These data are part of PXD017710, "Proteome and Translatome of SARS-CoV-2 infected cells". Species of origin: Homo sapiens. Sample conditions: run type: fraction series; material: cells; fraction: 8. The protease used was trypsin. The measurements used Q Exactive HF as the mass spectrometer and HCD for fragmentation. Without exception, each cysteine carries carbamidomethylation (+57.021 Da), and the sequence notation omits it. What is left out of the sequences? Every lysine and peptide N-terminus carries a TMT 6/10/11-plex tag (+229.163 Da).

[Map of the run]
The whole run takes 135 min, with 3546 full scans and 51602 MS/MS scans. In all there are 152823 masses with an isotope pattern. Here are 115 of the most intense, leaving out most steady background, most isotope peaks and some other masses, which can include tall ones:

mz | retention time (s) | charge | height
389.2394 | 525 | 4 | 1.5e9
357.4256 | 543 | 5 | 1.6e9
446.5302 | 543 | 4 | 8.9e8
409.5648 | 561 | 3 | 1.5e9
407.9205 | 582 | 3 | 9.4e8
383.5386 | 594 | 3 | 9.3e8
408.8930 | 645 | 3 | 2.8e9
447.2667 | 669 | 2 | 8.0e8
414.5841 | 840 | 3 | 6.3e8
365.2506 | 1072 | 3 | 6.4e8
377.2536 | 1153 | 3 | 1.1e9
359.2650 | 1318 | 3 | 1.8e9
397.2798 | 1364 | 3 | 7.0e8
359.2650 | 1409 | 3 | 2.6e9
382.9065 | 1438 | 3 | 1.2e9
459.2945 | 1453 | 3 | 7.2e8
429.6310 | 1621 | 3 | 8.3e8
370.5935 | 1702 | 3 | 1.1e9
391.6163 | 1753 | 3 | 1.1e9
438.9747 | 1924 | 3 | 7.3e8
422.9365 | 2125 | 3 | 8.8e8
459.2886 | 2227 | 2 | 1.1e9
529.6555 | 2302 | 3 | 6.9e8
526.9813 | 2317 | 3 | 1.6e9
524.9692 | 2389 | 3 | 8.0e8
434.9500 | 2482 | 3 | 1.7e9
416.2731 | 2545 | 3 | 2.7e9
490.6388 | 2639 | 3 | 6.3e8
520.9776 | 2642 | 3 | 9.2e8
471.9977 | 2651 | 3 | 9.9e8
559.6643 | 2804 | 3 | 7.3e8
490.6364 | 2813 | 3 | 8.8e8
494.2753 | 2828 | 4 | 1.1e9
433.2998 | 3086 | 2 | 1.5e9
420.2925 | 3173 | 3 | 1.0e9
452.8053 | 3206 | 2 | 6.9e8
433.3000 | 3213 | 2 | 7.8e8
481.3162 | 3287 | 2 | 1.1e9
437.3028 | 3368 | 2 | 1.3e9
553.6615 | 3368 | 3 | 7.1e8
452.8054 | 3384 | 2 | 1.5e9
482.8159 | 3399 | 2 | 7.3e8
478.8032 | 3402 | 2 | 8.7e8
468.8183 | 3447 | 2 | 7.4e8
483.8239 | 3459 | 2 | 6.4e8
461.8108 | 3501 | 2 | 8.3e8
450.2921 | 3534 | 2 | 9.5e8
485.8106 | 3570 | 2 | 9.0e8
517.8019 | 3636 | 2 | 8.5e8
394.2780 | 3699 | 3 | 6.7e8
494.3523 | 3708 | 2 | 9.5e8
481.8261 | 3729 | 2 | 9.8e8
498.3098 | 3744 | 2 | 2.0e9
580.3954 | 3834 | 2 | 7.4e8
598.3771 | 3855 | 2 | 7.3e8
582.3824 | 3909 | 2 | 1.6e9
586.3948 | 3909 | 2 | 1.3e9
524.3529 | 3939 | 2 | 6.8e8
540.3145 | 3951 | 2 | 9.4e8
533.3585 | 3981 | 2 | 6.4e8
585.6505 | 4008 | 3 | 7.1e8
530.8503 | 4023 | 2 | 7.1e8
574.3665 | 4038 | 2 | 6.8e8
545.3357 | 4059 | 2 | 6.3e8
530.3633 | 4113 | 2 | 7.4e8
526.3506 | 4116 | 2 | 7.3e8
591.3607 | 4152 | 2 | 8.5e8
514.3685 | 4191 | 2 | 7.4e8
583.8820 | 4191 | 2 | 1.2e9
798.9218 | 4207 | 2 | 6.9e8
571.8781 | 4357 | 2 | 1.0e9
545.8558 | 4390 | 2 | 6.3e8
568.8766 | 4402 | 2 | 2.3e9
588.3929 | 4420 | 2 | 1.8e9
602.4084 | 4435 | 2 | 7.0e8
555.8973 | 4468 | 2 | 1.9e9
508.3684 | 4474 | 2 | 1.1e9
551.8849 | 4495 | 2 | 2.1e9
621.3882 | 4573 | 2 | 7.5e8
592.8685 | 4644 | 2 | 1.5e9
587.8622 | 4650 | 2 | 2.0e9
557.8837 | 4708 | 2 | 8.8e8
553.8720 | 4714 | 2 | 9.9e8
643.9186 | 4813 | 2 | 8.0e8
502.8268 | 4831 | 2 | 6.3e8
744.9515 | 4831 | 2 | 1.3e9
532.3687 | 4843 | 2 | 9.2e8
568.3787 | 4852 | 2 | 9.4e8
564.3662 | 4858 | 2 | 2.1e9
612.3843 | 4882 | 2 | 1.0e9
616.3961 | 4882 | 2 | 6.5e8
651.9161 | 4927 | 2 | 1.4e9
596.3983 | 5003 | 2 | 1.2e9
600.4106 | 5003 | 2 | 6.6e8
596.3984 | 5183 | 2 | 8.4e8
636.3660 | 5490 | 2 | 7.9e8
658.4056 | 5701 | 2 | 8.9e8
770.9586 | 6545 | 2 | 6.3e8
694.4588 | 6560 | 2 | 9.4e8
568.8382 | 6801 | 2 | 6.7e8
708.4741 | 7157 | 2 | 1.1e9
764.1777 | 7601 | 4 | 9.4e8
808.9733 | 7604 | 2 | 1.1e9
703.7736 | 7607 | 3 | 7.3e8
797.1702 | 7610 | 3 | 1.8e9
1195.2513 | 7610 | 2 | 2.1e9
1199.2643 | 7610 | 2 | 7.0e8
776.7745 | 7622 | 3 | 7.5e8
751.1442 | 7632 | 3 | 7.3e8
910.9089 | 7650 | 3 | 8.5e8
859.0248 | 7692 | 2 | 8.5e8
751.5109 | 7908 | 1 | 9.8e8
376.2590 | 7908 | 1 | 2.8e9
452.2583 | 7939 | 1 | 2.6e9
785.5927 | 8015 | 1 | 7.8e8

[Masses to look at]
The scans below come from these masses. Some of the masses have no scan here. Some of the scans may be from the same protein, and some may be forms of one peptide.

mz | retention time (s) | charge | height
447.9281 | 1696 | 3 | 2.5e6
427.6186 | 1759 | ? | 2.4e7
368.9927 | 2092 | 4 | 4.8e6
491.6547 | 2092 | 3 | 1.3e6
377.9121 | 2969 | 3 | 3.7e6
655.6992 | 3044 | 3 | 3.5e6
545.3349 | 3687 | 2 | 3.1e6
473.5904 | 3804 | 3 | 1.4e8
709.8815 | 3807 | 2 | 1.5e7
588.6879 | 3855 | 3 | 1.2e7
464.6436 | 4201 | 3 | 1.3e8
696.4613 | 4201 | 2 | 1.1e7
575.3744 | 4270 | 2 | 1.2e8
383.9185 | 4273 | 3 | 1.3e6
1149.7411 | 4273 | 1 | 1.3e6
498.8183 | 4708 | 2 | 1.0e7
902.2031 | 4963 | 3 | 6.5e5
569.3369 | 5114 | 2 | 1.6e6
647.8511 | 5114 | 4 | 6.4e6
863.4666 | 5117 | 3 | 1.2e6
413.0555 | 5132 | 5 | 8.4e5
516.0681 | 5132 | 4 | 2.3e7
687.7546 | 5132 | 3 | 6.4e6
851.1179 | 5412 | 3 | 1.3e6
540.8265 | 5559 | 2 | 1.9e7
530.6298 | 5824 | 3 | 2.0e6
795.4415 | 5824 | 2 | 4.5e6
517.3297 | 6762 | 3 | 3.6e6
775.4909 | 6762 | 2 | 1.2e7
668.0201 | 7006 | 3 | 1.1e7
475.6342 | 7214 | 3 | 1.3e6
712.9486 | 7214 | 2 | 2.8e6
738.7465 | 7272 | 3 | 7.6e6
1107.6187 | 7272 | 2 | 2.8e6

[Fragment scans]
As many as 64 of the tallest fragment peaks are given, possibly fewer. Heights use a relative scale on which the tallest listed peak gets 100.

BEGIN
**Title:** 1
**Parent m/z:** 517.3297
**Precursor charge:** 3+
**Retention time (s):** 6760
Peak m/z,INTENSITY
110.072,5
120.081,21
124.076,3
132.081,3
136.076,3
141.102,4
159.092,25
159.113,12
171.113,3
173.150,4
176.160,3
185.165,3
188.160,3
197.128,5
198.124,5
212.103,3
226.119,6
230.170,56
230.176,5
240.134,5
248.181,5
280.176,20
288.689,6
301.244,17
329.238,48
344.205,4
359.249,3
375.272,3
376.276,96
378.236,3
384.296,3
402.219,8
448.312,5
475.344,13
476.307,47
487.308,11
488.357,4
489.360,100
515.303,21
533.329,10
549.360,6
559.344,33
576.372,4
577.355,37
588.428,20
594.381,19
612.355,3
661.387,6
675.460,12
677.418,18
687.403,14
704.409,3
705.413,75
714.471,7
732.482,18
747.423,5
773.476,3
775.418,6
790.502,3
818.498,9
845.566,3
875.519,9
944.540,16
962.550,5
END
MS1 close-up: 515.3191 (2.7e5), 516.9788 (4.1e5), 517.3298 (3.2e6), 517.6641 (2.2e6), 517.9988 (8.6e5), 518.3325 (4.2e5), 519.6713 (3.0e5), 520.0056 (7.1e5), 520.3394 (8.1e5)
Candidate: VFTQLGSVLK
Probability: 99%
From: Protein arginine methyltransferase NDUFAF7, mitochondrial (NDUFAF7, Q7L592)
Identified fragments: imm. F at 120.08; int LG at 171.11; cleaved tag at 230.17; a1 at 301.24; b1 at 329.24; y1-NH3 at 359.25; y1 at 376.28; a2 at 448.31; b2 at 476.31; y2 at 489.36; a3 at 549.36; b3-H2O at 559.34; b3 at 577.36; y3 at 588.43; y4 at 675.46; a4 at 677.42; b4-H2O at 687.40; b4 at 705.41; y5-H2O at 714.47; y5 at 732.48; a5 at 790.50; b5 at 818.50; y6 at 845.57; b6 at 875.52; b7-H2O at 944.54; b7 at 962.55

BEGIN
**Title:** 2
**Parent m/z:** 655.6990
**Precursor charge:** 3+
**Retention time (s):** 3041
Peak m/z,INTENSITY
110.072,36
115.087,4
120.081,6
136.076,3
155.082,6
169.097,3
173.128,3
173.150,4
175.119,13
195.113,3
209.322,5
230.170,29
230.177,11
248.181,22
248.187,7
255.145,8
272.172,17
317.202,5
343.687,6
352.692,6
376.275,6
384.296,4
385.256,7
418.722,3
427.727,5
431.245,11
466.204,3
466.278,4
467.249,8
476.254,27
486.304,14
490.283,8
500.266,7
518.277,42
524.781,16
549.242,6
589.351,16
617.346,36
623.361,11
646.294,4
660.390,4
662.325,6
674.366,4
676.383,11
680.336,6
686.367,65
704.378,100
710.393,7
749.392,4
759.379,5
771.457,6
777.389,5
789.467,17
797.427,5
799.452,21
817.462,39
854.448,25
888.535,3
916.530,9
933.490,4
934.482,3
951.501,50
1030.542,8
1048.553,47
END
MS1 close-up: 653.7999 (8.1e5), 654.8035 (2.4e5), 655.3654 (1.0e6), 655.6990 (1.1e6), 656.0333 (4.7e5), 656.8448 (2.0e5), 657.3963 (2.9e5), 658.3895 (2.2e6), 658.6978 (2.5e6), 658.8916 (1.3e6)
Candidate: SNSVSLVPPGSSHTLPR picked at isotope +1
Probability: 99%
From: Rapamycin-insensitive companion of mTOR (RICTOR, Q6R327)
Identified fragments: imm. H at 110.07; int PG at 155.08; y1 at 175.12; int PP at 195.11; cleaved tag at 230.17; y2-NH3 at 255.15; y2 at 272.17; b1 at 317.20; y3 at 385.26; y8-H2O++ at 418.72; y8++ at 427.73; b2 at 431.25; int PGSSH at 466.20; y9-H2O++ at 467.25; y9++ at 476.25; y4 at 486.30; a3 at 490.28; b3-H2O at 500.27; b3 at 518.28; y10++ at 524.78; a4 at 589.35; b4 at 617.35; y5 at 623.36; a5 at 676.38; b5-H2O at 686.37; b5 at 704.38; y6 at 710.39; a6 at 789.47; y7 at 797.43; b6-H2O at 799.45; b6 at 817.46; y8 at 854.45; a7 at 888.54; b7 at 916.53; y9-H2O at 933.49; y9-NH3 at 934.48; y9 at 951.50; y10-H2O at 1030.54; y10 at 1048.55

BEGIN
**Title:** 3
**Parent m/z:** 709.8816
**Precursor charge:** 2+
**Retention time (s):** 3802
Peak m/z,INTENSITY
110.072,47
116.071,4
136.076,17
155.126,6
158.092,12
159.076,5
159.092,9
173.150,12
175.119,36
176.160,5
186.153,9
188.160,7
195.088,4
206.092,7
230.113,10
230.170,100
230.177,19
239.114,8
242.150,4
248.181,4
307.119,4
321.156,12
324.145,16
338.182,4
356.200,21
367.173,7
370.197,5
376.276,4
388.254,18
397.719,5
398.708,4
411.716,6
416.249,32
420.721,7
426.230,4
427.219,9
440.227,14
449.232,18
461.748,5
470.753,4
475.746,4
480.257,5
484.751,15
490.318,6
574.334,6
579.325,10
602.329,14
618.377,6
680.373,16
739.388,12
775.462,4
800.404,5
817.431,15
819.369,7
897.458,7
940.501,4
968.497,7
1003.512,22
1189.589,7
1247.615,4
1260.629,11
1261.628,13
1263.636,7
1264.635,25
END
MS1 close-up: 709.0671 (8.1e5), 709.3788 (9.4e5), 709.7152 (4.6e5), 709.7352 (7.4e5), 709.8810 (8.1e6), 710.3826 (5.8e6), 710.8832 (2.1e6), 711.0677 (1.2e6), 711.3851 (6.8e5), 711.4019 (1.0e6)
Candidate: WWHTGALYR
Probability: 99%
From: Amino acid transporter heavy chain SLC3A2 (SLC3A2, P08195)
Identified fragments: imm. H at 110.07; imm. Y at 136.08; y1-NH3 at 158.09; int TG at 159.08; imm. W at 159.09; y1 at 175.12; int TGA at 230.11; cleaved tag at 230.17; int HT at 239.11; int GAL at 242.15; y2-NH3 at 321.16; int WH at 324.15; y2 at 338.18; int HTGA at 367.17; a1 at 388.25; b4-H2O++ at 411.72; b1 at 416.25; b4++ at 420.72; b5-H2O++ at 440.23; b5++ at 449.23; b6-H2O++ at 475.75; b6++ at 484.75; a2 at 574.33; y5 at 579.33; b2 at 602.33; y6 at 680.37; b3 at 739.39; y7-NH3 at 800.40; y7 at 817.43; b5 at 897.46; a6 at 940.50; b6 at 968.50; y8 at 1003.51

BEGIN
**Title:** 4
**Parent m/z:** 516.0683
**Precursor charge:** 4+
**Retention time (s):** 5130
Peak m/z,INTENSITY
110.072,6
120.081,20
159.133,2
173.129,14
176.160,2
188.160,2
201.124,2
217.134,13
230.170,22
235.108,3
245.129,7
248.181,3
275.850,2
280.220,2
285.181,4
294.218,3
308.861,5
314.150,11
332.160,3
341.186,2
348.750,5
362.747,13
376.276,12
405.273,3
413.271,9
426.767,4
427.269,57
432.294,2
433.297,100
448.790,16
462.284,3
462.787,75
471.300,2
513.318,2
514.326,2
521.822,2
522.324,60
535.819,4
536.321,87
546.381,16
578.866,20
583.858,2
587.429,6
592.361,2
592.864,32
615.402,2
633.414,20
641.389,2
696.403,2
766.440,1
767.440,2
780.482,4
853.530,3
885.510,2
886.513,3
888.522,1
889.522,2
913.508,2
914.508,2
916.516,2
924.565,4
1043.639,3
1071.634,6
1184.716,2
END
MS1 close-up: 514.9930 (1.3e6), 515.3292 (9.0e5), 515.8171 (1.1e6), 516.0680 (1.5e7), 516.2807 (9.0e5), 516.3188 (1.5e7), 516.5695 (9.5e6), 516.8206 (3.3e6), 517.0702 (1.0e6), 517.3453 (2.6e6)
Candidate: KHEAFLPFSLGK
Probability: 99%
From: Cytochrome P450 2S1 (CYP2S1, Q96SQ9)
Identified fragments: imm. H at 110.07; imm. F at 120.08; int SL-CO at 173.13; int SL at 201.12; int PF-CO at 217.13; cleaved tag at 230.17; int FS at 235.11; int PF at 245.13; b3+++ at 285.18; b1++ at 294.22; b4+++ at 308.86; int PFS-H2O at 314.15; int PFS at 332.16; b2++ at 362.75; y1 at 376.28; b3++ at 427.27; y2 at 433.30; b4++ at 462.79; b5++ at 536.32; y3 at 546.38; b6-H2O++ at 583.86; b1 at 587.43; b6++ at 592.86; y4-H2O at 615.40; y4 at 633.41; b7++ at 641.39; y5 at 780.48; b3 at 853.53; b4 at 924.57; a5 at 1043.64; b5 at 1071.63; b6 at 1184.72

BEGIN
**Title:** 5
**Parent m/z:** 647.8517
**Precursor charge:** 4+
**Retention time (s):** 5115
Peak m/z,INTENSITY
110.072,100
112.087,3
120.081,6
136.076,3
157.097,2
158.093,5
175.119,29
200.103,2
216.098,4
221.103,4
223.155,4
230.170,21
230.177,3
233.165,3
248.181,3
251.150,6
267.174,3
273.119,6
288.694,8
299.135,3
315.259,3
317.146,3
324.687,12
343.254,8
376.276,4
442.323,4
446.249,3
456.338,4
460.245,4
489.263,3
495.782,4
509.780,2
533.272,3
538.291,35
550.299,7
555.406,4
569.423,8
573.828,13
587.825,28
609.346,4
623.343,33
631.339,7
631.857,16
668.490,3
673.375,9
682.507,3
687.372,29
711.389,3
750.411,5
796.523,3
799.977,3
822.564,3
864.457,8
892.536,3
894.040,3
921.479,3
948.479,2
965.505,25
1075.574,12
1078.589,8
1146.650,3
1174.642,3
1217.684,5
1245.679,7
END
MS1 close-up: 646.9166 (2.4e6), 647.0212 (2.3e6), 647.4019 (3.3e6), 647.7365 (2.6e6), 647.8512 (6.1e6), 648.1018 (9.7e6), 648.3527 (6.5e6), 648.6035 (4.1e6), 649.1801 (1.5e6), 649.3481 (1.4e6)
Candidate: FRDPSSVGVAQHLTNTVFIDR
Probability: 99%
From: Isoform 2 of Splicing regulatory glutamine/lysine-rich protein 1 (SREK1, Q8WXA9-2)
Identified fragments: imm. H at 110.07; imm. R-NH3 at 112.09; imm. F at 120.08; int VG at 157.10; y1-NH3 at 158.09; y1 at 175.12; int AQ at 200.10; int TN at 216.10; int HL-CO at 223.16; cleaved tag at 230.17; int HL at 251.15; b2++ at 267.17; y2-NH3 at 273.12; int TNT-H2O at 299.14; int TNT at 317.15; b3++ at 324.69; b6++ at 460.25; b7++ at 509.78; y4-NH3 at 533.27; b8++ at 538.29; y4 at 550.30; b9++ at 587.83; b10++ at 623.34; b3-NH3 at 631.34; b11++ at 687.37; y6 at 750.41; y7 at 864.46; y8-NH3 at 948.48; y8 at 965.51; b8 at 1075.57; y9 at 1078.59; a9 at 1146.65; b9 at 1174.64; a10 at 1217.68; b10 at 1245.68

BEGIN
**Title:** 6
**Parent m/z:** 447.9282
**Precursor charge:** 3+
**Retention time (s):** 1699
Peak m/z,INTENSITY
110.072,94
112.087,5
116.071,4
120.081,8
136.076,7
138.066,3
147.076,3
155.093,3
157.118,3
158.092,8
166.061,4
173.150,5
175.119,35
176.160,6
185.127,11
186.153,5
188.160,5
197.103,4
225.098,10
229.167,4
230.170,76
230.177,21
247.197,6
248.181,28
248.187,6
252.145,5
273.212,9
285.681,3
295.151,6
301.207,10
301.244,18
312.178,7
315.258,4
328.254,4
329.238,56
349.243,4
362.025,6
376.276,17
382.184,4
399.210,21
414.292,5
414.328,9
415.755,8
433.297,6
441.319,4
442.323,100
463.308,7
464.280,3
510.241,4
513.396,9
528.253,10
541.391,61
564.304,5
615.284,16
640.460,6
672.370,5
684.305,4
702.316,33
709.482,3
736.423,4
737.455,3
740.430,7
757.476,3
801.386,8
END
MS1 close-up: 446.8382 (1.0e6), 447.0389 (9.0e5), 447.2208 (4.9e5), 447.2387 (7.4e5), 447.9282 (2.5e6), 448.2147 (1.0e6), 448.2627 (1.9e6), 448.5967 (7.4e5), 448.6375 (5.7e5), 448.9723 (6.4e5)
Candidate: VIVVSSESHR
Probability: 99%
From: WW domain-containing oxidoreductase (WWOX, Q9NZC7)
Identified fragments: imm. H at 110.07; imm. R-NH3 at 112.09; y1-NH3 at 158.09; y1 at 175.12; int SH-CO at 197.10; int SH at 225.10; cleaved tag at 230.17; y2-NH3 at 295.15; a1 at 301.24; y2 at 312.18; b1 at 329.24; y3-NH3 at 382.18; y3 at 399.21; a2 at 414.33; b2 at 442.32; y4-H2O at 510.24; a3 at 513.40; y4 at 528.25; b3 at 541.39; y5 at 615.28; b4 at 640.46; y6-H2O at 684.31; y6 at 702.32; b5-H2O at 709.48; y7 at 801.39

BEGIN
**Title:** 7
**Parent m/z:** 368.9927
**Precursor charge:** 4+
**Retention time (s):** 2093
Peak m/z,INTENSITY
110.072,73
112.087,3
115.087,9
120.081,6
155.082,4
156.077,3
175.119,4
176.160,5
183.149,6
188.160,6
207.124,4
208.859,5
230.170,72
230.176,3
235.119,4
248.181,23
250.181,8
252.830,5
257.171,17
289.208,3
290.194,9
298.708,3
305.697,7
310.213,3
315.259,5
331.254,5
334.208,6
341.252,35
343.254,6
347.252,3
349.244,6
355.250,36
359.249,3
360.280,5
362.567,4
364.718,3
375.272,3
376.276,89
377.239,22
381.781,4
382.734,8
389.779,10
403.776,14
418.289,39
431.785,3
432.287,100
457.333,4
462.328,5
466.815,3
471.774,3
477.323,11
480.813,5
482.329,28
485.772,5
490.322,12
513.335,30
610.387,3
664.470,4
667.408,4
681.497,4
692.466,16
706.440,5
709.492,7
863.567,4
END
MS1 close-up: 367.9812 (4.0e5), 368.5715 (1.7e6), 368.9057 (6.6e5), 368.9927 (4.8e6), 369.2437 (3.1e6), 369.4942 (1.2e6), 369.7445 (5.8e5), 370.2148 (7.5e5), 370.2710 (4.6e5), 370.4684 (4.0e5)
Candidate: LRPLPGPHK
Probability: 99%
From: Cytochrome P450 2S1 (CYP2S1, Q96SQ9)
Identified fragments: imm. H at 110.07; imm. R-NH3 at 112.09; int PG at 155.08; int PH-CO at 207.12; cleaved tag at 230.17; int PH at 235.12; b2++ at 250.18; y2++ at 257.17; b3-NH3++ at 290.19; b3++ at 298.71; y3++ at 305.70; a1 at 315.26; y4++ at 334.21; b1 at 343.25; b4++ at 355.25; y1-NH3 at 359.25; y1 at 376.28; y5++ at 382.73; b5++ at 403.78; b6++ at 432.29; b7++ at 480.81; b2-NH3 at 482.33; y2 at 513.34; y3 at 610.39; y4 at 667.41; a4 at 681.50; b4-NH3 at 692.47; b4 at 709.49; b6 at 863.57

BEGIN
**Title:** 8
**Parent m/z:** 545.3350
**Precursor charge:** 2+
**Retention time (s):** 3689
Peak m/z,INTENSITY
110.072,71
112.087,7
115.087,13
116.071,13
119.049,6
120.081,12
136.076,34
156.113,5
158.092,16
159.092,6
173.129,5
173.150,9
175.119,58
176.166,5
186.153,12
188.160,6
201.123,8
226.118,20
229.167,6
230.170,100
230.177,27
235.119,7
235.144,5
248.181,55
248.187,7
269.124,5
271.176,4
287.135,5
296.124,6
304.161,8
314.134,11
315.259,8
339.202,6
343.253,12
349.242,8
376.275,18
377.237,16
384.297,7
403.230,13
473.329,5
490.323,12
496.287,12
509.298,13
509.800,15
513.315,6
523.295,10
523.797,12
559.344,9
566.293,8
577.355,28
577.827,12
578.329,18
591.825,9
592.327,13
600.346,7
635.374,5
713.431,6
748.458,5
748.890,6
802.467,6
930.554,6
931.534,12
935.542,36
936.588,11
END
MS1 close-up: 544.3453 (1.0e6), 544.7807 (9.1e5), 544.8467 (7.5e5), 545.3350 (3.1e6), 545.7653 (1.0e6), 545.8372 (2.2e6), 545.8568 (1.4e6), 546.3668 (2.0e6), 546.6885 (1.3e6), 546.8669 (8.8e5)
Candidate: FISPQLR
Probability: 98%
From: Anthrax toxin receptor 1 (ANTXR1, Q9H6X2)
Identified fragments: imm. R-NH3 at 112.09; imm. F at 120.08; y1-NH3 at 158.09; y1 at 175.12; cleaved tag at 230.17; y2-NH3 at 271.18; int PQL at 339.20; a1 at 349.24; b1 at 377.24; b2 at 490.32; y4-NH3 at 496.29; y4 at 513.32; b3-H2O at 559.34; b3 at 577.36; y5 at 600.35; y6 at 713.43; b5 at 802.47

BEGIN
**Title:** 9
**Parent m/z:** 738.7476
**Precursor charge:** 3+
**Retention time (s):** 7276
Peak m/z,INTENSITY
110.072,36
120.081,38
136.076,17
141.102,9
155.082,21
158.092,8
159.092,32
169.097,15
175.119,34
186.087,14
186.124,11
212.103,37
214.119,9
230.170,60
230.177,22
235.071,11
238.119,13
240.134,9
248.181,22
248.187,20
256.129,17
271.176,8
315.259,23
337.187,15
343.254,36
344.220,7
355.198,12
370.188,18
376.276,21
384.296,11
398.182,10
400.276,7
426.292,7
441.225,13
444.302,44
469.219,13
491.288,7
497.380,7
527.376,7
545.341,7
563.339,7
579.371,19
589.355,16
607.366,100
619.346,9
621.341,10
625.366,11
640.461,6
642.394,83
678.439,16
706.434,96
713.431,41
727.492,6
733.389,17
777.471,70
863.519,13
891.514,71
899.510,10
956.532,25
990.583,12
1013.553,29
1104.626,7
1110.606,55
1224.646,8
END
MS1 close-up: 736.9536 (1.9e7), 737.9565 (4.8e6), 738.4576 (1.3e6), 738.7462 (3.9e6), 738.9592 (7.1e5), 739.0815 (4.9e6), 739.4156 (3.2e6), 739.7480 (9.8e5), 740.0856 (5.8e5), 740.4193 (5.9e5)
Candidate: ITYVANVNPGGWAPASVLR
Probability: 99%
From: Ceramide transfer protein (CERT1, Q9Y5P4)
Identified fragments: imm. Y at 136.08; int AP-CO at 141.10; int PG at 155.08; y1-NH3 at 158.09; imm. W at 159.09; int AP at 169.10; y1 at 175.12; int AN at 186.09; int NV-CO at 186.12; int NP at 212.10; int NV at 214.12; cleaved tag at 230.17; int PAS-H2O at 238.12; int APA at 240.13; int PAS at 256.13; y2-NH3 at 271.18; a1 at 315.26; b1 at 343.25; int PASV at 355.20; int PGGW at 398.18; b2-H2O at 426.29; b2 at 444.30; int PGGWA at 469.22; y5 at 545.34; a3 at 579.37; b3-H2O at 589.36; b3 at 607.37; y6-NH3 at 625.37; y6 at 642.39; a4 at 678.44; b4 at 706.43; y7 at 713.43; b5 at 777.47; a6 at 863.52; b6 at 891.51; y8 at 899.51; y9 at 956.53; b7 at 990.58; y10 at 1013.55; b8 at 1104.63; y11 at 1110.61; y12 at 1224.65

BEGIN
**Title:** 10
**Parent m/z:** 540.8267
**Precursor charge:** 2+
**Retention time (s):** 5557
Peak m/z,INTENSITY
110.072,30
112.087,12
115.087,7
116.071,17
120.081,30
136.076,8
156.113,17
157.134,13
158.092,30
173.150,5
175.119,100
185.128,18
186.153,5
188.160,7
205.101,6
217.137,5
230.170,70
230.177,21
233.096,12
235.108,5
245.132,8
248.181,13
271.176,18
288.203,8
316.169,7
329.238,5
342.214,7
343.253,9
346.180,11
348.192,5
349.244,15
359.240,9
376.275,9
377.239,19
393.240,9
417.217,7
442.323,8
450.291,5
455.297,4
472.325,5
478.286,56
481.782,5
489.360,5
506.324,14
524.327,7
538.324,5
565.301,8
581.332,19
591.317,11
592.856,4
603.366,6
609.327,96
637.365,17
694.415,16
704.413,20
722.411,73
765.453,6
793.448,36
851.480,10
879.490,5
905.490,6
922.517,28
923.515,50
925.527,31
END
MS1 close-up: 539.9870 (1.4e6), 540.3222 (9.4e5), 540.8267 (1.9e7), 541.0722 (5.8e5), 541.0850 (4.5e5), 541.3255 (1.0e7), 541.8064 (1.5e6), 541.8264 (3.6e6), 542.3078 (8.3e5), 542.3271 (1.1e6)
Candidate: FTMLALR
Probability: 99%
From: Cytochrome P450 2S1 (CYP2S1, Q96SQ9)
Identified fragments: imm. R-NH3 at 112.09; imm. F at 120.08; int LA-CO at 157.13; y1-NH3 at 158.09; y1 at 175.12; int LA at 185.13; int TM-CO at 205.10; int ML-CO at 217.14; cleaved tag at 230.17; int TM at 233.10; int ML at 245.13; y2-NH3 at 271.18; y2 at 288.20; int MLA at 316.17; y3-NH3 at 342.21; int TML at 346.18; a1 at 349.24; y3 at 359.24; b1 at 377.24; int TMLA at 417.22; a2 at 450.29; y4-NH3 at 455.30; y4 at 472.33; b2 at 478.29; a3 at 581.33; b3-H2O at 591.32; y5 at 603.37; b3 at 609.33; a4 at 694.42; y6 at 704.41; b4 at 722.41; a5 at 765.45; b5 at 793.45

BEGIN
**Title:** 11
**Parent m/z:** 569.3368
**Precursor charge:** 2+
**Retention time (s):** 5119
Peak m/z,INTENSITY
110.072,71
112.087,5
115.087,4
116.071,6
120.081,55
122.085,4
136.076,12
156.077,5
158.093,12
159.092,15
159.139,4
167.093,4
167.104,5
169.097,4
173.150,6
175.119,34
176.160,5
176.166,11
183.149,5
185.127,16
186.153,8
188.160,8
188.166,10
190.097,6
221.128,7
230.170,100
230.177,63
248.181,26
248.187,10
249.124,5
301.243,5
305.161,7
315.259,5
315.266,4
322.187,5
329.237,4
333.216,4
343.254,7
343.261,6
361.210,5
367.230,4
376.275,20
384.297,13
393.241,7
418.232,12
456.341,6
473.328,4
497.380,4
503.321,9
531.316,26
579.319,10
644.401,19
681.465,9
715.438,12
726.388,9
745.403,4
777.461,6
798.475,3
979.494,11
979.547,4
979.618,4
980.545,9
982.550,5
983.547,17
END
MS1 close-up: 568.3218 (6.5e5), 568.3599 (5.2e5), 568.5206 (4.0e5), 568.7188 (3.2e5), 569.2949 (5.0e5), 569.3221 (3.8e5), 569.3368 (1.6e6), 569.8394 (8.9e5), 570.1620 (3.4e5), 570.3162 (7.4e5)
Candidate: MGIIATFR
Probability: 99%
From: Rapamycin-insensitive companion of mTOR (RICTOR, Q6R327)
Identified fragments: imm. R-NH3 at 112.09; imm. F at 120.08; y1-NH3 at 158.09; y1 at 175.12; cleaved tag at 230.17; y2-NH3 at 305.16; y2 at 322.19; a1 at 333.22; b1 at 361.21; b2 at 418.23; a3 at 503.32; b3 at 531.32; b4 at 644.40; b5 at 715.44; y7 at 777.46; b6-H2O at 798.48

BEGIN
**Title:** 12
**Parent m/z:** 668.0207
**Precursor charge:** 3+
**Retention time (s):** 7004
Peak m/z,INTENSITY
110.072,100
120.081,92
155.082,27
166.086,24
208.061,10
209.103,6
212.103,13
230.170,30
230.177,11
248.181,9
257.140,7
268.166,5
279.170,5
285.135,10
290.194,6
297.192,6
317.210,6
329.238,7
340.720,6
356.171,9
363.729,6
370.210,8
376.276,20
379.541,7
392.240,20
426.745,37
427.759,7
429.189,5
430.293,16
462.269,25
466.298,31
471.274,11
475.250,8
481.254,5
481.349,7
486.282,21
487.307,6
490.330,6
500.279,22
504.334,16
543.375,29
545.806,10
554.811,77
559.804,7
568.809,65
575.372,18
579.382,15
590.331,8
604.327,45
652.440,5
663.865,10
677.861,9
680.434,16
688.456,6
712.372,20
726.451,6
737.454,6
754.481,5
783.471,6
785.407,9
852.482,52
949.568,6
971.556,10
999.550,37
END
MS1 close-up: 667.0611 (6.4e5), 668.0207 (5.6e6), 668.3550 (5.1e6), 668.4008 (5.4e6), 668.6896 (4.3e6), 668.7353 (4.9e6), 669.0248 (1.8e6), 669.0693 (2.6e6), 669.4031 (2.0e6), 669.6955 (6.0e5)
Candidate: SLLHGDFHAFSAGPGLF
Probability: 99%
From: Amino acid transporter heavy chain SLC3A2 (SLC3A2, P08195)
Identified fragments: imm. H at 110.07; imm. F at 120.08; int GP at 155.08; y1 at 166.09; int HA at 209.10; int GPG at 212.10; cleaved tag at 230.17; int FH-CO at 257.14; int PGL at 268.17; y2 at 279.17; int FH at 285.14; b4++ at 340.72; int FHA at 356.17; b6++ at 426.75; b2 at 430.29; b7++ at 500.28; b3 at 543.38; b8-H2O++ at 559.80; b8++ at 568.81; b9++ at 604.33; a4 at 652.44; b10++ at 677.86; b4 at 680.43; b11-H2O++ at 712.37; b5 at 737.45; b13++ at 785.41; b6 at 852.48; a7 at 971.56; b7 at 999.55

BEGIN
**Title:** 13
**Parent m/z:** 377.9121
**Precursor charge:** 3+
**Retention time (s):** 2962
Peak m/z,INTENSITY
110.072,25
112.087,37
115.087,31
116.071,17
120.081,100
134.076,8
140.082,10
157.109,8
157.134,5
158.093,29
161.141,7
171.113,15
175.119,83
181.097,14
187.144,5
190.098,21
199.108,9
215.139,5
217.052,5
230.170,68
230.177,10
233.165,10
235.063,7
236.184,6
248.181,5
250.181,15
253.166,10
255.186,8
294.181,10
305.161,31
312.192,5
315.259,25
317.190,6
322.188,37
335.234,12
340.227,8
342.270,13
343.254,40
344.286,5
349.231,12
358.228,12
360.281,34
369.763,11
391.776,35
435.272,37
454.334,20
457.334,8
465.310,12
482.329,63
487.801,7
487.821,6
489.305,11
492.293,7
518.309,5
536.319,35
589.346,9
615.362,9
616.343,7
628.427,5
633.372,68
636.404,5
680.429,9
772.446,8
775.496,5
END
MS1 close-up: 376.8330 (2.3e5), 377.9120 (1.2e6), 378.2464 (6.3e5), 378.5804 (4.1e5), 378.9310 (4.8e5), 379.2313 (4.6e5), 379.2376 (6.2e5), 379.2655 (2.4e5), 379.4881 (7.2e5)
Candidate: LRPTLFR
Probability: 99%
From: ADP-ribosylation factor-binding protein GGA2 (GGA2, Q9UJY4)
Identified fragments: imm. R-NH3 at 112.09; imm. F at 120.08; y1-H2O at 157.11; y1-NH3 at 158.09; int PT-CO at 171.11; y1 at 175.12; int PT-H2O at 181.10; int TL-CO at 187.14; int PT at 199.11; int TL at 215.14; cleaved tag at 230.17; b2++ at 250.18; int PTL-H2O at 294.18; y2-NH3 at 305.16; int PTL at 312.19; a1 at 315.26; y5++ at 317.19; y2 at 322.19; b4-H2O++ at 340.23; b1 at 343.25; b4++ at 349.23; y3 at 435.27; b2-NH3 at 482.33; y4-H2O at 518.31; y4 at 536.32; y5-H2O at 615.36; y5-NH3 at 616.34; y5 at 633.37; b4-NH3 at 680.43; y6-NH3 at 772.45

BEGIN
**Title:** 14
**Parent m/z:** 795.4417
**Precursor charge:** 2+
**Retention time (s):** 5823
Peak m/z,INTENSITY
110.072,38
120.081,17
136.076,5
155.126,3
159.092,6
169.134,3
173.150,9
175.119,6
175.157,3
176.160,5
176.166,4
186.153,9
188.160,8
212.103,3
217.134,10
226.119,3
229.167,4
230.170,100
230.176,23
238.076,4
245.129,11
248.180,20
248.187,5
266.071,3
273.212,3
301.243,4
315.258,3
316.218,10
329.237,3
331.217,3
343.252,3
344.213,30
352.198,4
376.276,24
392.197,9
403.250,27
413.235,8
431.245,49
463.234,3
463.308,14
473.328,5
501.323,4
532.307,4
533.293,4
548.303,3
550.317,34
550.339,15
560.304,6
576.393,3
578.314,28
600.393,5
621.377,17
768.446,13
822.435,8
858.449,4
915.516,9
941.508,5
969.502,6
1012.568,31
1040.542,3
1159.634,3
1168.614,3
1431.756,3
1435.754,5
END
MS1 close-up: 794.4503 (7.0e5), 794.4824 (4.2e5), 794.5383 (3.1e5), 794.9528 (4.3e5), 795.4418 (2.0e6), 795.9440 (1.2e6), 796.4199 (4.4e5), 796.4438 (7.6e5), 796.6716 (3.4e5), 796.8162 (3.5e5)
Candidate: NSFPFFASSK
Probability: 99%
From: Rapamycin-insensitive companion of mTOR (RICTOR, Q6R327)
Identified fragments: imm. F at 120.08; int FP-CO at 217.13; cleaved tag at 230.17; int FP at 245.13; a1 at 316.22; b1 at 344.21; y1 at 376.28; int FPF at 392.20; a2 at 403.25; b2-H2O at 413.24; b2 at 431.25; int PFFA at 463.23; y2 at 463.31; a3 at 550.32; y3 at 550.34; b3-H2O at 560.30; b3 at 578.31; y4 at 621.38; y5 at 768.45; b5 at 822.44; y6 at 915.52; a6 at 941.51; b6 at 969.50; y7 at 1012.57; b7 at 1040.54; y8 at 1159.63

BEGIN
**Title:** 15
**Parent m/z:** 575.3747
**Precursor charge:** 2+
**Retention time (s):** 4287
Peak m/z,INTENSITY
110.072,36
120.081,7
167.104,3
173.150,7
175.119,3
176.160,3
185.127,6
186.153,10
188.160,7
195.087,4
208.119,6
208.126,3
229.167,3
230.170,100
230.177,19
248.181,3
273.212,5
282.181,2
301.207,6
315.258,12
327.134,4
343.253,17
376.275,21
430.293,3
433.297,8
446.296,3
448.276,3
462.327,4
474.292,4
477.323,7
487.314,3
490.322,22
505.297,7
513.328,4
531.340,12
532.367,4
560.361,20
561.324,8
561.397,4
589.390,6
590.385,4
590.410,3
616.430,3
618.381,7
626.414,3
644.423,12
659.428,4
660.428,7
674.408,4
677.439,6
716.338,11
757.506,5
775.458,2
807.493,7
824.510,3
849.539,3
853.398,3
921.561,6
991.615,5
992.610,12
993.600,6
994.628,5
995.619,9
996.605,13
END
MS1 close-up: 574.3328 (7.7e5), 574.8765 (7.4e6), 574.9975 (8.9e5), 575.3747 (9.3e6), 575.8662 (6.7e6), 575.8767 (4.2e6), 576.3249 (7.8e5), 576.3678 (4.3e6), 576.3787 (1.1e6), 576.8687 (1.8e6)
Candidate: AFGLVGK
Probability: 90%
From: Sodium-coupled neutral amino acid symporter 2 (SLC38A2, Q96QD8)
Identified fragments: imm. F at 120.08; cleaved tag at 230.17; a1 at 273.21; b1 at 301.21; y1 at 376.28; y2 at 433.30; b2 at 448.28; b3 at 505.30; y3 at 532.37; a4 at 590.39; b4 at 618.38; y6 at 849.54

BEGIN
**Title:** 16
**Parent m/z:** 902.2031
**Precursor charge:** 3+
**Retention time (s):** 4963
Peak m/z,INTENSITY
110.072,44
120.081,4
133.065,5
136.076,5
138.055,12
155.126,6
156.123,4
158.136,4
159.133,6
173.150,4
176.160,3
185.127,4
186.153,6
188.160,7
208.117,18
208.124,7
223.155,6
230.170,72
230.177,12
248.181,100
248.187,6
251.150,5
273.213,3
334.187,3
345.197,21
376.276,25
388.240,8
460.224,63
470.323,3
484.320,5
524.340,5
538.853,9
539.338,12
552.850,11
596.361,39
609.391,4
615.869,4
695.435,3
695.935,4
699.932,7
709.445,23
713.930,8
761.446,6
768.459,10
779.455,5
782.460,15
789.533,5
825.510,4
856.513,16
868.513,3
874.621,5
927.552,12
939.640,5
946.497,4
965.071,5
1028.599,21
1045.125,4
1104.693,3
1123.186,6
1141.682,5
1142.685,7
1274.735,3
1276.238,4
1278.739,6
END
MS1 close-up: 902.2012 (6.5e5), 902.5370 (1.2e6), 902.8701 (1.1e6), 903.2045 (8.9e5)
Candidate: unassigned

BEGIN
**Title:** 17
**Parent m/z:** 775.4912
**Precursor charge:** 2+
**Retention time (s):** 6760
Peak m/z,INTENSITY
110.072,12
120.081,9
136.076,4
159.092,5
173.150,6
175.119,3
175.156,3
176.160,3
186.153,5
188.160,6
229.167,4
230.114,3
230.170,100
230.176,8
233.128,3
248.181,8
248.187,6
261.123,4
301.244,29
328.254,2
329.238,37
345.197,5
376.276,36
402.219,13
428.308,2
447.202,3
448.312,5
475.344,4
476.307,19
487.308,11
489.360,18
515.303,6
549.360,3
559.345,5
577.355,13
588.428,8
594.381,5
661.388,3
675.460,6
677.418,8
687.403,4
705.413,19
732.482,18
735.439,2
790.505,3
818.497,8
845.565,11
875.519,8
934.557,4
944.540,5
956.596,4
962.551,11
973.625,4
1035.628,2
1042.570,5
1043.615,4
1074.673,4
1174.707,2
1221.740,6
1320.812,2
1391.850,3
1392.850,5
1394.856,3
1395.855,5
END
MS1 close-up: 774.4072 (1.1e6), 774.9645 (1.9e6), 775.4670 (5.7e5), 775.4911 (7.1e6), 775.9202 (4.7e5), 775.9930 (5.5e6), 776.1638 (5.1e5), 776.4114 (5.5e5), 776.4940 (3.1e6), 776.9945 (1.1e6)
Same neutral mass as scan 1, at another charge and at about the same time. The peaks in common include that scan's b6, b7, y1, y2, y3, y4, y5 and y6.
Candidate: VFTQLGSVLK
Probability: 99%
From: Protein arginine methyltransferase NDUFAF7, mitochondrial (NDUFAF7, Q7L592)
Identified fragments: imm. F at 120.08; int TQ at 230.11; cleaved tag at 230.17; a1 at 301.24; b1 at 329.24; y1 at 376.28; a2 at 448.31; b2 at 476.31; y2 at 489.36; a3 at 549.36; b3-H2O at 559.35; b3 at 577.36; y3 at 588.43; y4 at 675.46; a4 at 677.42; b4-H2O at 687.40; b4 at 705.41; y5 at 732.48; a5 at 790.51; b5 at 818.50; y6 at 845.57; b6 at 875.52; a7 at 934.56; b7-H2O at 944.54; y7-NH3 at 956.60; b7 at 962.55; y7 at 973.63; b8-H2O at 1043.62; y8 at 1074.67; b9 at 1174.71; y9 at 1221.74

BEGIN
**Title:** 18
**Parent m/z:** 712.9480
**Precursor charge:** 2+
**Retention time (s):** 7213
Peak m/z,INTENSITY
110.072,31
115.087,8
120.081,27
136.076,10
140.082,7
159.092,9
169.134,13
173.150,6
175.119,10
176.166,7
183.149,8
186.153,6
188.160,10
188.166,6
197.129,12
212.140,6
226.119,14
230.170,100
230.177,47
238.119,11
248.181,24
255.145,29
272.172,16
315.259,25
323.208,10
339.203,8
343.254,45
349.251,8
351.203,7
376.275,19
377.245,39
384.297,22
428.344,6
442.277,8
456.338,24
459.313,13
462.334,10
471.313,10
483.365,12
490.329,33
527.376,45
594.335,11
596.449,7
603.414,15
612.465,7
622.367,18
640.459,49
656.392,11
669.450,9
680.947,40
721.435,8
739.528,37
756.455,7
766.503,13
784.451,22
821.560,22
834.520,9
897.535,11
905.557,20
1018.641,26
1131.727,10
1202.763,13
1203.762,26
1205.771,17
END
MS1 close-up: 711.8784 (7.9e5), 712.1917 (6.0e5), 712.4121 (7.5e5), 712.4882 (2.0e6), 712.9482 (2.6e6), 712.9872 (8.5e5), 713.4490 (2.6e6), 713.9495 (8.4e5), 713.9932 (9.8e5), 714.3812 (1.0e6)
Candidate: LLALVPM[Oxidation]GIPR
Probability: 99%
From: Cytochrome P450 2S1 (CYP2S1, Q96SQ9)
Identified fragments: y1 at 175.12; cleaved tag at 230.17; y2-NH3 at 255.15; y2 at 272.17; a1 at 315.26; b1 at 343.25; a2 at 428.34; y4 at 442.28; b2 at 456.34; b3 at 527.38; a4 at 612.47; y6-CH4SO at 622.37; b4 at 640.46; prec-CH4SO++ at 680.95; y7-CH4SO at 721.44; b5 at 739.53; y8-CH4SO at 834.52; y9-CH4SO at 905.56; y10-CH4SO at 1018.64

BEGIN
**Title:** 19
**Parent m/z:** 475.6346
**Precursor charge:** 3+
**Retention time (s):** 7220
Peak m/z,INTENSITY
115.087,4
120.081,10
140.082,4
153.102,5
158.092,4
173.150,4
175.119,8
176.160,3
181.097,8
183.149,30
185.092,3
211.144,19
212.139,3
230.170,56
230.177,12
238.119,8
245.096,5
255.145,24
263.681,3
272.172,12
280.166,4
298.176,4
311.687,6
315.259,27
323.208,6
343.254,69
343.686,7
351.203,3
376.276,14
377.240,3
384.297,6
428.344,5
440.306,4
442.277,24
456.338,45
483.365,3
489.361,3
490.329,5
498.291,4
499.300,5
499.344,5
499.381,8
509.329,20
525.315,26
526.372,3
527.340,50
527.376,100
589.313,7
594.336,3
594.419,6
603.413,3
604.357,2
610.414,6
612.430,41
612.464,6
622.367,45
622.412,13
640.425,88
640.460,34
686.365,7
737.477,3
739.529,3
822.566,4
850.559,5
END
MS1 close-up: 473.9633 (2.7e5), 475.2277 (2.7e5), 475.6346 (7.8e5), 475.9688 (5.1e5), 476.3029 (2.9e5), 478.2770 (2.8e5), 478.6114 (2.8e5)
Same neutral mass as scan 18, at another charge and at about the same time. Shared peaks include scan 18's b1, b2, b3, b4, b5, y1, y2 and y4.
Candidate: LLALVPM[Oxidation]GIPR
Probability: 99%
From: Cytochrome P450 2S1 (CYP2S1, Q96SQ9)
Identified fragments: y1-NH3 at 158.09; y1 at 175.12; cleaved tag at 230.17; y2-NH3 at 255.15; y2 at 272.17; y6-CH4SO++ at 311.69; a1 at 315.26; b1 at 343.25; y6++ at 343.69; a2 at 428.34; y4 at 442.28; b2 at 456.34; a3 at 499.38; y5-CH4SO at 525.32; b3 at 527.38; y5 at 589.31; a4 at 612.46; y6-CH4SO at 622.37; b4 at 640.46; y6 at 686.37; b5 at 739.53

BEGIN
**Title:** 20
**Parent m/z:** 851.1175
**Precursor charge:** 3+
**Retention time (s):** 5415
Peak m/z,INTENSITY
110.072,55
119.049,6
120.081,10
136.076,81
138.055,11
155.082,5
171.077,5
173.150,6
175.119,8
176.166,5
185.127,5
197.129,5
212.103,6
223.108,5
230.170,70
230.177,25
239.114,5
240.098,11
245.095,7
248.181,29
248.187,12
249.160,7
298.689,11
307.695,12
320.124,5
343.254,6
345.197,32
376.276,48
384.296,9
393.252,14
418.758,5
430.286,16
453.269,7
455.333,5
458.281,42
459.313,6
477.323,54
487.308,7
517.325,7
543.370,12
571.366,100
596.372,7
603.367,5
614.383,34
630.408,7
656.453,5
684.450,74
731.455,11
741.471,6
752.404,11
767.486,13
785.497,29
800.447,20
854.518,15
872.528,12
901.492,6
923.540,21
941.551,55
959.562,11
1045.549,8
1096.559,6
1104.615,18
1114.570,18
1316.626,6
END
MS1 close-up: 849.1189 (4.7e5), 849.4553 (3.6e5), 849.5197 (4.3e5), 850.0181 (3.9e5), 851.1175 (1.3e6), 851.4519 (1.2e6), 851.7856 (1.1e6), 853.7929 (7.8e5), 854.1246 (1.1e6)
Candidate: DLLLTSSYLSDS[Dehydrated]GSTGEHTK
Probability: 80%
From: Amino acid transporter heavy chain SLC3A2 (SLC3A2, P08195), if the peptide is right
Identified fragments: imm. H at 110.07; imm. Y at 136.08; cleaved tag at 230.17; int HT at 239.11; y3-H2O++ at 298.69; y3++ at 307.70; b1 at 345.20; y1 at 376.28; a2 at 430.29; b2 at 458.28; y2-H2O at 459.31; y2 at 477.32; a3 at 543.37; b3 at 571.37; y3-H2O at 596.37; y3 at 614.38; a4 at 656.45; b4 at 684.45; b5-H2O at 767.49; b5 at 785.50; y5 at 800.45; b6-H2O at 854.52; b6 at 872.53; y6 at 901.49; b7-H2O at 941.55; b7 at 959.56; y8 at 1045.55; y9-H2O at 1096.56; b8-H2O at 1104.62; y9 at 1114.57; y11 at 1316.63

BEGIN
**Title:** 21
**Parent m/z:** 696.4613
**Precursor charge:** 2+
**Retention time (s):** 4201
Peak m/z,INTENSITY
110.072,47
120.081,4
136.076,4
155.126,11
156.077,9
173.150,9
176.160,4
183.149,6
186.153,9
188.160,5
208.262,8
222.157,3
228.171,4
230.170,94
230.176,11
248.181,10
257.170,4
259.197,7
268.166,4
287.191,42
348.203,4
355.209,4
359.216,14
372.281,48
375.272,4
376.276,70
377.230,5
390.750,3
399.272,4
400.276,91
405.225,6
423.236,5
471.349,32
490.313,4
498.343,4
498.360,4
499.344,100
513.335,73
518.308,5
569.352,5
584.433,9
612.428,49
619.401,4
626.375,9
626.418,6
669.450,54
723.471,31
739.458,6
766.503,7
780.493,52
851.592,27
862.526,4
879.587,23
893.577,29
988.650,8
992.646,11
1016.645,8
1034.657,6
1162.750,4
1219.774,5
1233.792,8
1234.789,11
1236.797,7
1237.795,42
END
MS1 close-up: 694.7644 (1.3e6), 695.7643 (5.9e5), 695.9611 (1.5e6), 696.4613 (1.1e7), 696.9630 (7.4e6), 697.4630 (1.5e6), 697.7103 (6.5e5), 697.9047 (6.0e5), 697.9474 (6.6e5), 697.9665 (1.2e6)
Candidate: GLVLGPIHK
Probability: 99%
From: Amino acid transporter heavy chain SLC3A2 (SLC3A2, P08195)
Identified fragments: imm. H at 110.07; cleaved tag at 230.17; a1 at 259.20; int LGP at 268.17; b1 at 287.19; int PIH at 348.20; a2 at 372.28; y1 at 376.28; y5++ at 390.75; b2 at 400.28; int GPIH at 405.23; a3 at 471.35; b3 at 499.34; y2 at 513.34; a4 at 584.43; b4 at 612.43; y3 at 626.42; b5 at 669.45; y4 at 723.47; b6 at 766.50; y5 at 780.49; a7 at 851.59; b7 at 879.59; y6 at 893.58; a8 at 988.65; y7 at 992.65; b8 at 1016.65

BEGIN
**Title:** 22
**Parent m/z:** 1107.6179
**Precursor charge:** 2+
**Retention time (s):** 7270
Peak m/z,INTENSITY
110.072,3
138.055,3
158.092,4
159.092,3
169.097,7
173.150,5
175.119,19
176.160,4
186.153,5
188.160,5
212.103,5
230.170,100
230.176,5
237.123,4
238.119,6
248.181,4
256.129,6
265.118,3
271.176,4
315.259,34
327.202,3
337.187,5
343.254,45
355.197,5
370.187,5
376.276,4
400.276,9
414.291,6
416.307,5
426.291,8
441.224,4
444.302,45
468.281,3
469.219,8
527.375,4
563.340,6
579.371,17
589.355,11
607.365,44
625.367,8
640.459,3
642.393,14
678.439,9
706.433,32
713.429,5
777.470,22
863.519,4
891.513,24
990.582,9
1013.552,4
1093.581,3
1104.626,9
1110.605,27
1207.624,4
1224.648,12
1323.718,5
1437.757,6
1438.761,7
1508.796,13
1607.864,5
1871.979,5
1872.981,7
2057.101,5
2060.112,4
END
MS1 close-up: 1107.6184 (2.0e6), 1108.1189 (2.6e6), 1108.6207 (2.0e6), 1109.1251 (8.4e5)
The same neutral mass as scan 9, in a different charge state and at about the same time. Shared peaks include that scan's b7, b8, y1, y6, y7, y10, y11 and y12.
Candidate: ITYVANVNPGGWAPASVLR
Probability: 99%
From: Ceramide transfer protein (CERT1, Q9Y5P4)
Identified fragments: y1-NH3 at 158.09; imm. W at 159.09; int AP at 169.10; y1 at 175.12; int NP at 212.10; cleaved tag at 230.17; int TY-CO at 237.12; int PAS-H2O at 238.12; int PAS at 256.13; int TY at 265.12; y2-NH3 at 271.18; a1 at 315.26; b1 at 343.25; int PASV at 355.20; a2 at 416.31; b2-H2O at 426.29; b2 at 444.30; int PASVL at 468.28; int PGGWA at 469.22; a3 at 579.37; b3-H2O at 589.36; b3 at 607.37; y6-NH3 at 625.37; y6 at 642.39; a4 at 678.44; b4 at 706.43; y7 at 713.43; b5 at 777.47; a6 at 863.52; b6 at 891.51; b7 at 990.58; y10 at 1013.55; y11-NH3 at 1093.58; b8 at 1104.63; y11 at 1110.61; y12-NH3 at 1207.62; y12 at 1224.65; y13 at 1323.72; y14 at 1437.76; y14 M+1 at 1438.76; y15 at 1508.80; y16 at 1607.86; y18 at 1871.98; y18 M+1 at 1872.98

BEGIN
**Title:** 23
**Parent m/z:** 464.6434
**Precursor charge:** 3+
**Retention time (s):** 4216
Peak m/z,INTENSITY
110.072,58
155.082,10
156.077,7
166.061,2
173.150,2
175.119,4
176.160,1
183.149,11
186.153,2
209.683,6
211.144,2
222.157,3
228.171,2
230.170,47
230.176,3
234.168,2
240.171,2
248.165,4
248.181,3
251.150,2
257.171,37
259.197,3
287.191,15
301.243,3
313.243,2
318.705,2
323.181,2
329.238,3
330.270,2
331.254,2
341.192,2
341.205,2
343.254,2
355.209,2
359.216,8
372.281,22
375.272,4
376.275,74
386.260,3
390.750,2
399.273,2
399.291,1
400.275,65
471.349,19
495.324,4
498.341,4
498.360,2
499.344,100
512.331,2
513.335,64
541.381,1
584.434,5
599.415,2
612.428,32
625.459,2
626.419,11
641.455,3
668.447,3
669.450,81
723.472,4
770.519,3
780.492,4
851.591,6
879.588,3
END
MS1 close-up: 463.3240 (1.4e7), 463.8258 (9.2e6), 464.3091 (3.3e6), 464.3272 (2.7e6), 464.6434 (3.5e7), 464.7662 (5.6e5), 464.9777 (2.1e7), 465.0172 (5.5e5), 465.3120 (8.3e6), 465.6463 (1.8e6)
The same neutral mass as scan 21, in a different charge state and at about the same time. The peaks in common include scan 21's b5, b7, y1, y2, y3, y4, y5 and y5++.
Candidate: GLVLGPIHK
Probability: 99%
From: Amino acid transporter heavy chain SLC3A2 (SLC3A2, P08195)
Identified fragments: imm. H at 110.07; int GP at 155.08; int PI-CO at 183.15; int PI at 211.14; cleaved tag at 230.17; int IH at 251.15; y2++ at 257.17; a1 at 259.20; b1 at 287.19; a2 at 372.28; y1 at 376.28; y5++ at 390.75; b2 at 400.28; a3 at 471.35; y2-H2O at 495.32; b3 at 499.34; y2 at 513.34; a4 at 584.43; b4 at 612.43; y3 at 626.42; a5 at 641.46; b5 at 669.45; y4 at 723.47; y5 at 780.49; a7 at 851.59; b7 at 879.59

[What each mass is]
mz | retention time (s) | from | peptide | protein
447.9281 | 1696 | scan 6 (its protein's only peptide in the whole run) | VIVVSSESHR | WWOX (rests on one peptide)
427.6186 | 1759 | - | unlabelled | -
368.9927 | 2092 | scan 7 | LRPLPGPHK | CYP2S1
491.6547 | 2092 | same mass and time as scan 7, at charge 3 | LRPLPGPHK | CYP2S1
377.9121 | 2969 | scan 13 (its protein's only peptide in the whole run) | LRPTLFR | GGA2 (rests on one peptide)
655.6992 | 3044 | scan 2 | SNSVSLVPPGSSHTLPR picked at isotope +1 | RICTOR
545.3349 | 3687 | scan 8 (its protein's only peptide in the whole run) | FISPQLR | ANTXR1 (rests on one peptide)
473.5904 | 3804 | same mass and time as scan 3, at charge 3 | WWHTGALYR | SLC3A2
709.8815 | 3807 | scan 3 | WWHTGALYR | SLC3A2
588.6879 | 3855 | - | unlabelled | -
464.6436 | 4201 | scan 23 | GLVLGPIHK | SLC3A2
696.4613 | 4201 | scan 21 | GLVLGPIHK | SLC3A2
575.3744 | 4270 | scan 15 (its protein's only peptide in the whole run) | AFGLVGK | SLC38A2 (rests on one peptide)
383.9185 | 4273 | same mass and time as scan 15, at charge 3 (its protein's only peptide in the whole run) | AFGLVGK | SLC38A2 (rests on one peptide)
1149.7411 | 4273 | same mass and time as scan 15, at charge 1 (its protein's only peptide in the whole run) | AFGLVGK | SLC38A2 (rests on one peptide)
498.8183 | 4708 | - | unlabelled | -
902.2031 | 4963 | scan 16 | unlabelled | -
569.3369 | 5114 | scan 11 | MGIIATFR | RICTOR
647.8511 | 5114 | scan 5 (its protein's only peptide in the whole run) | FRDPSSVGVAQHLTNTVFIDR | SREK1 (rests on one peptide)
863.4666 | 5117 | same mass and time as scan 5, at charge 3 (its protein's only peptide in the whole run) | FRDPSSVGVAQHLTNTVFIDR | SREK1 (rests on one peptide)
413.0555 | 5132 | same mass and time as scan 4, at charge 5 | KHEAFLPFSLGK | CYP2S1
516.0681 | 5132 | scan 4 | KHEAFLPFSLGK | CYP2S1
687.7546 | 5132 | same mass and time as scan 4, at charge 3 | KHEAFLPFSLGK | CYP2S1
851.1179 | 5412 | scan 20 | DLLLTSSYLSDS[Dehydrated]GSTGEHTK (uncertain) | SLC3A2, if the peptide is right
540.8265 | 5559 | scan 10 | FTMLALR | CYP2S1
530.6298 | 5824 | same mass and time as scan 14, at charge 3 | NSFPFFASSK | RICTOR
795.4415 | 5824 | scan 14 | NSFPFFASSK | RICTOR
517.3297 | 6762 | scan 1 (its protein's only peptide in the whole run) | VFTQLGSVLK | NDUFAF7 (rests on one peptide)
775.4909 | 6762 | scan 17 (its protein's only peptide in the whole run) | VFTQLGSVLK | NDUFAF7 (rests on one peptide)
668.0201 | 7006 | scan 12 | SLLHGDFHAFSAGPGLF | SLC3A2
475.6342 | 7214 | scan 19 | LLALVPM[Oxidation]GIPR | CYP2S1
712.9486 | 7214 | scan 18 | LLALVPM[Oxidation]GIPR | CYP2S1
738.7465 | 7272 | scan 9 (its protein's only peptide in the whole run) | ITYVANVNPGGWAPASVLR | CERT1 (rests on one peptide)
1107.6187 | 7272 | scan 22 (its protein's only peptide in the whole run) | ITYVANVNPGGWAPASVLR | CERT1 (rests on one peptide)

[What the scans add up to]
- Scans 2, 11 and 14: 3 peptides of Rapamycin-insensitive companion of mTOR (RICTOR, Q6R327). These scans cover residues 286-293, 1083-1092 and 1282-1298 of its 1708 residues.
- Scans 3, 12, 21 and 23: 3 peptides of Amino acid transporter heavy chain SLC3A2 (SLC3A2, P08195). These scans cover residues 218-226, 258-266 and 535-551 of its 630 residues. Scan 20 may belong here too.
- Scans 4, 7, 10, 18 and 19: 4 peptides of Cytochrome P450 2S1 (CYP2S1, Q96SQ9). These scans cover residues 130-136, 227-235, 363-373 and 426-437 of its 504 residues.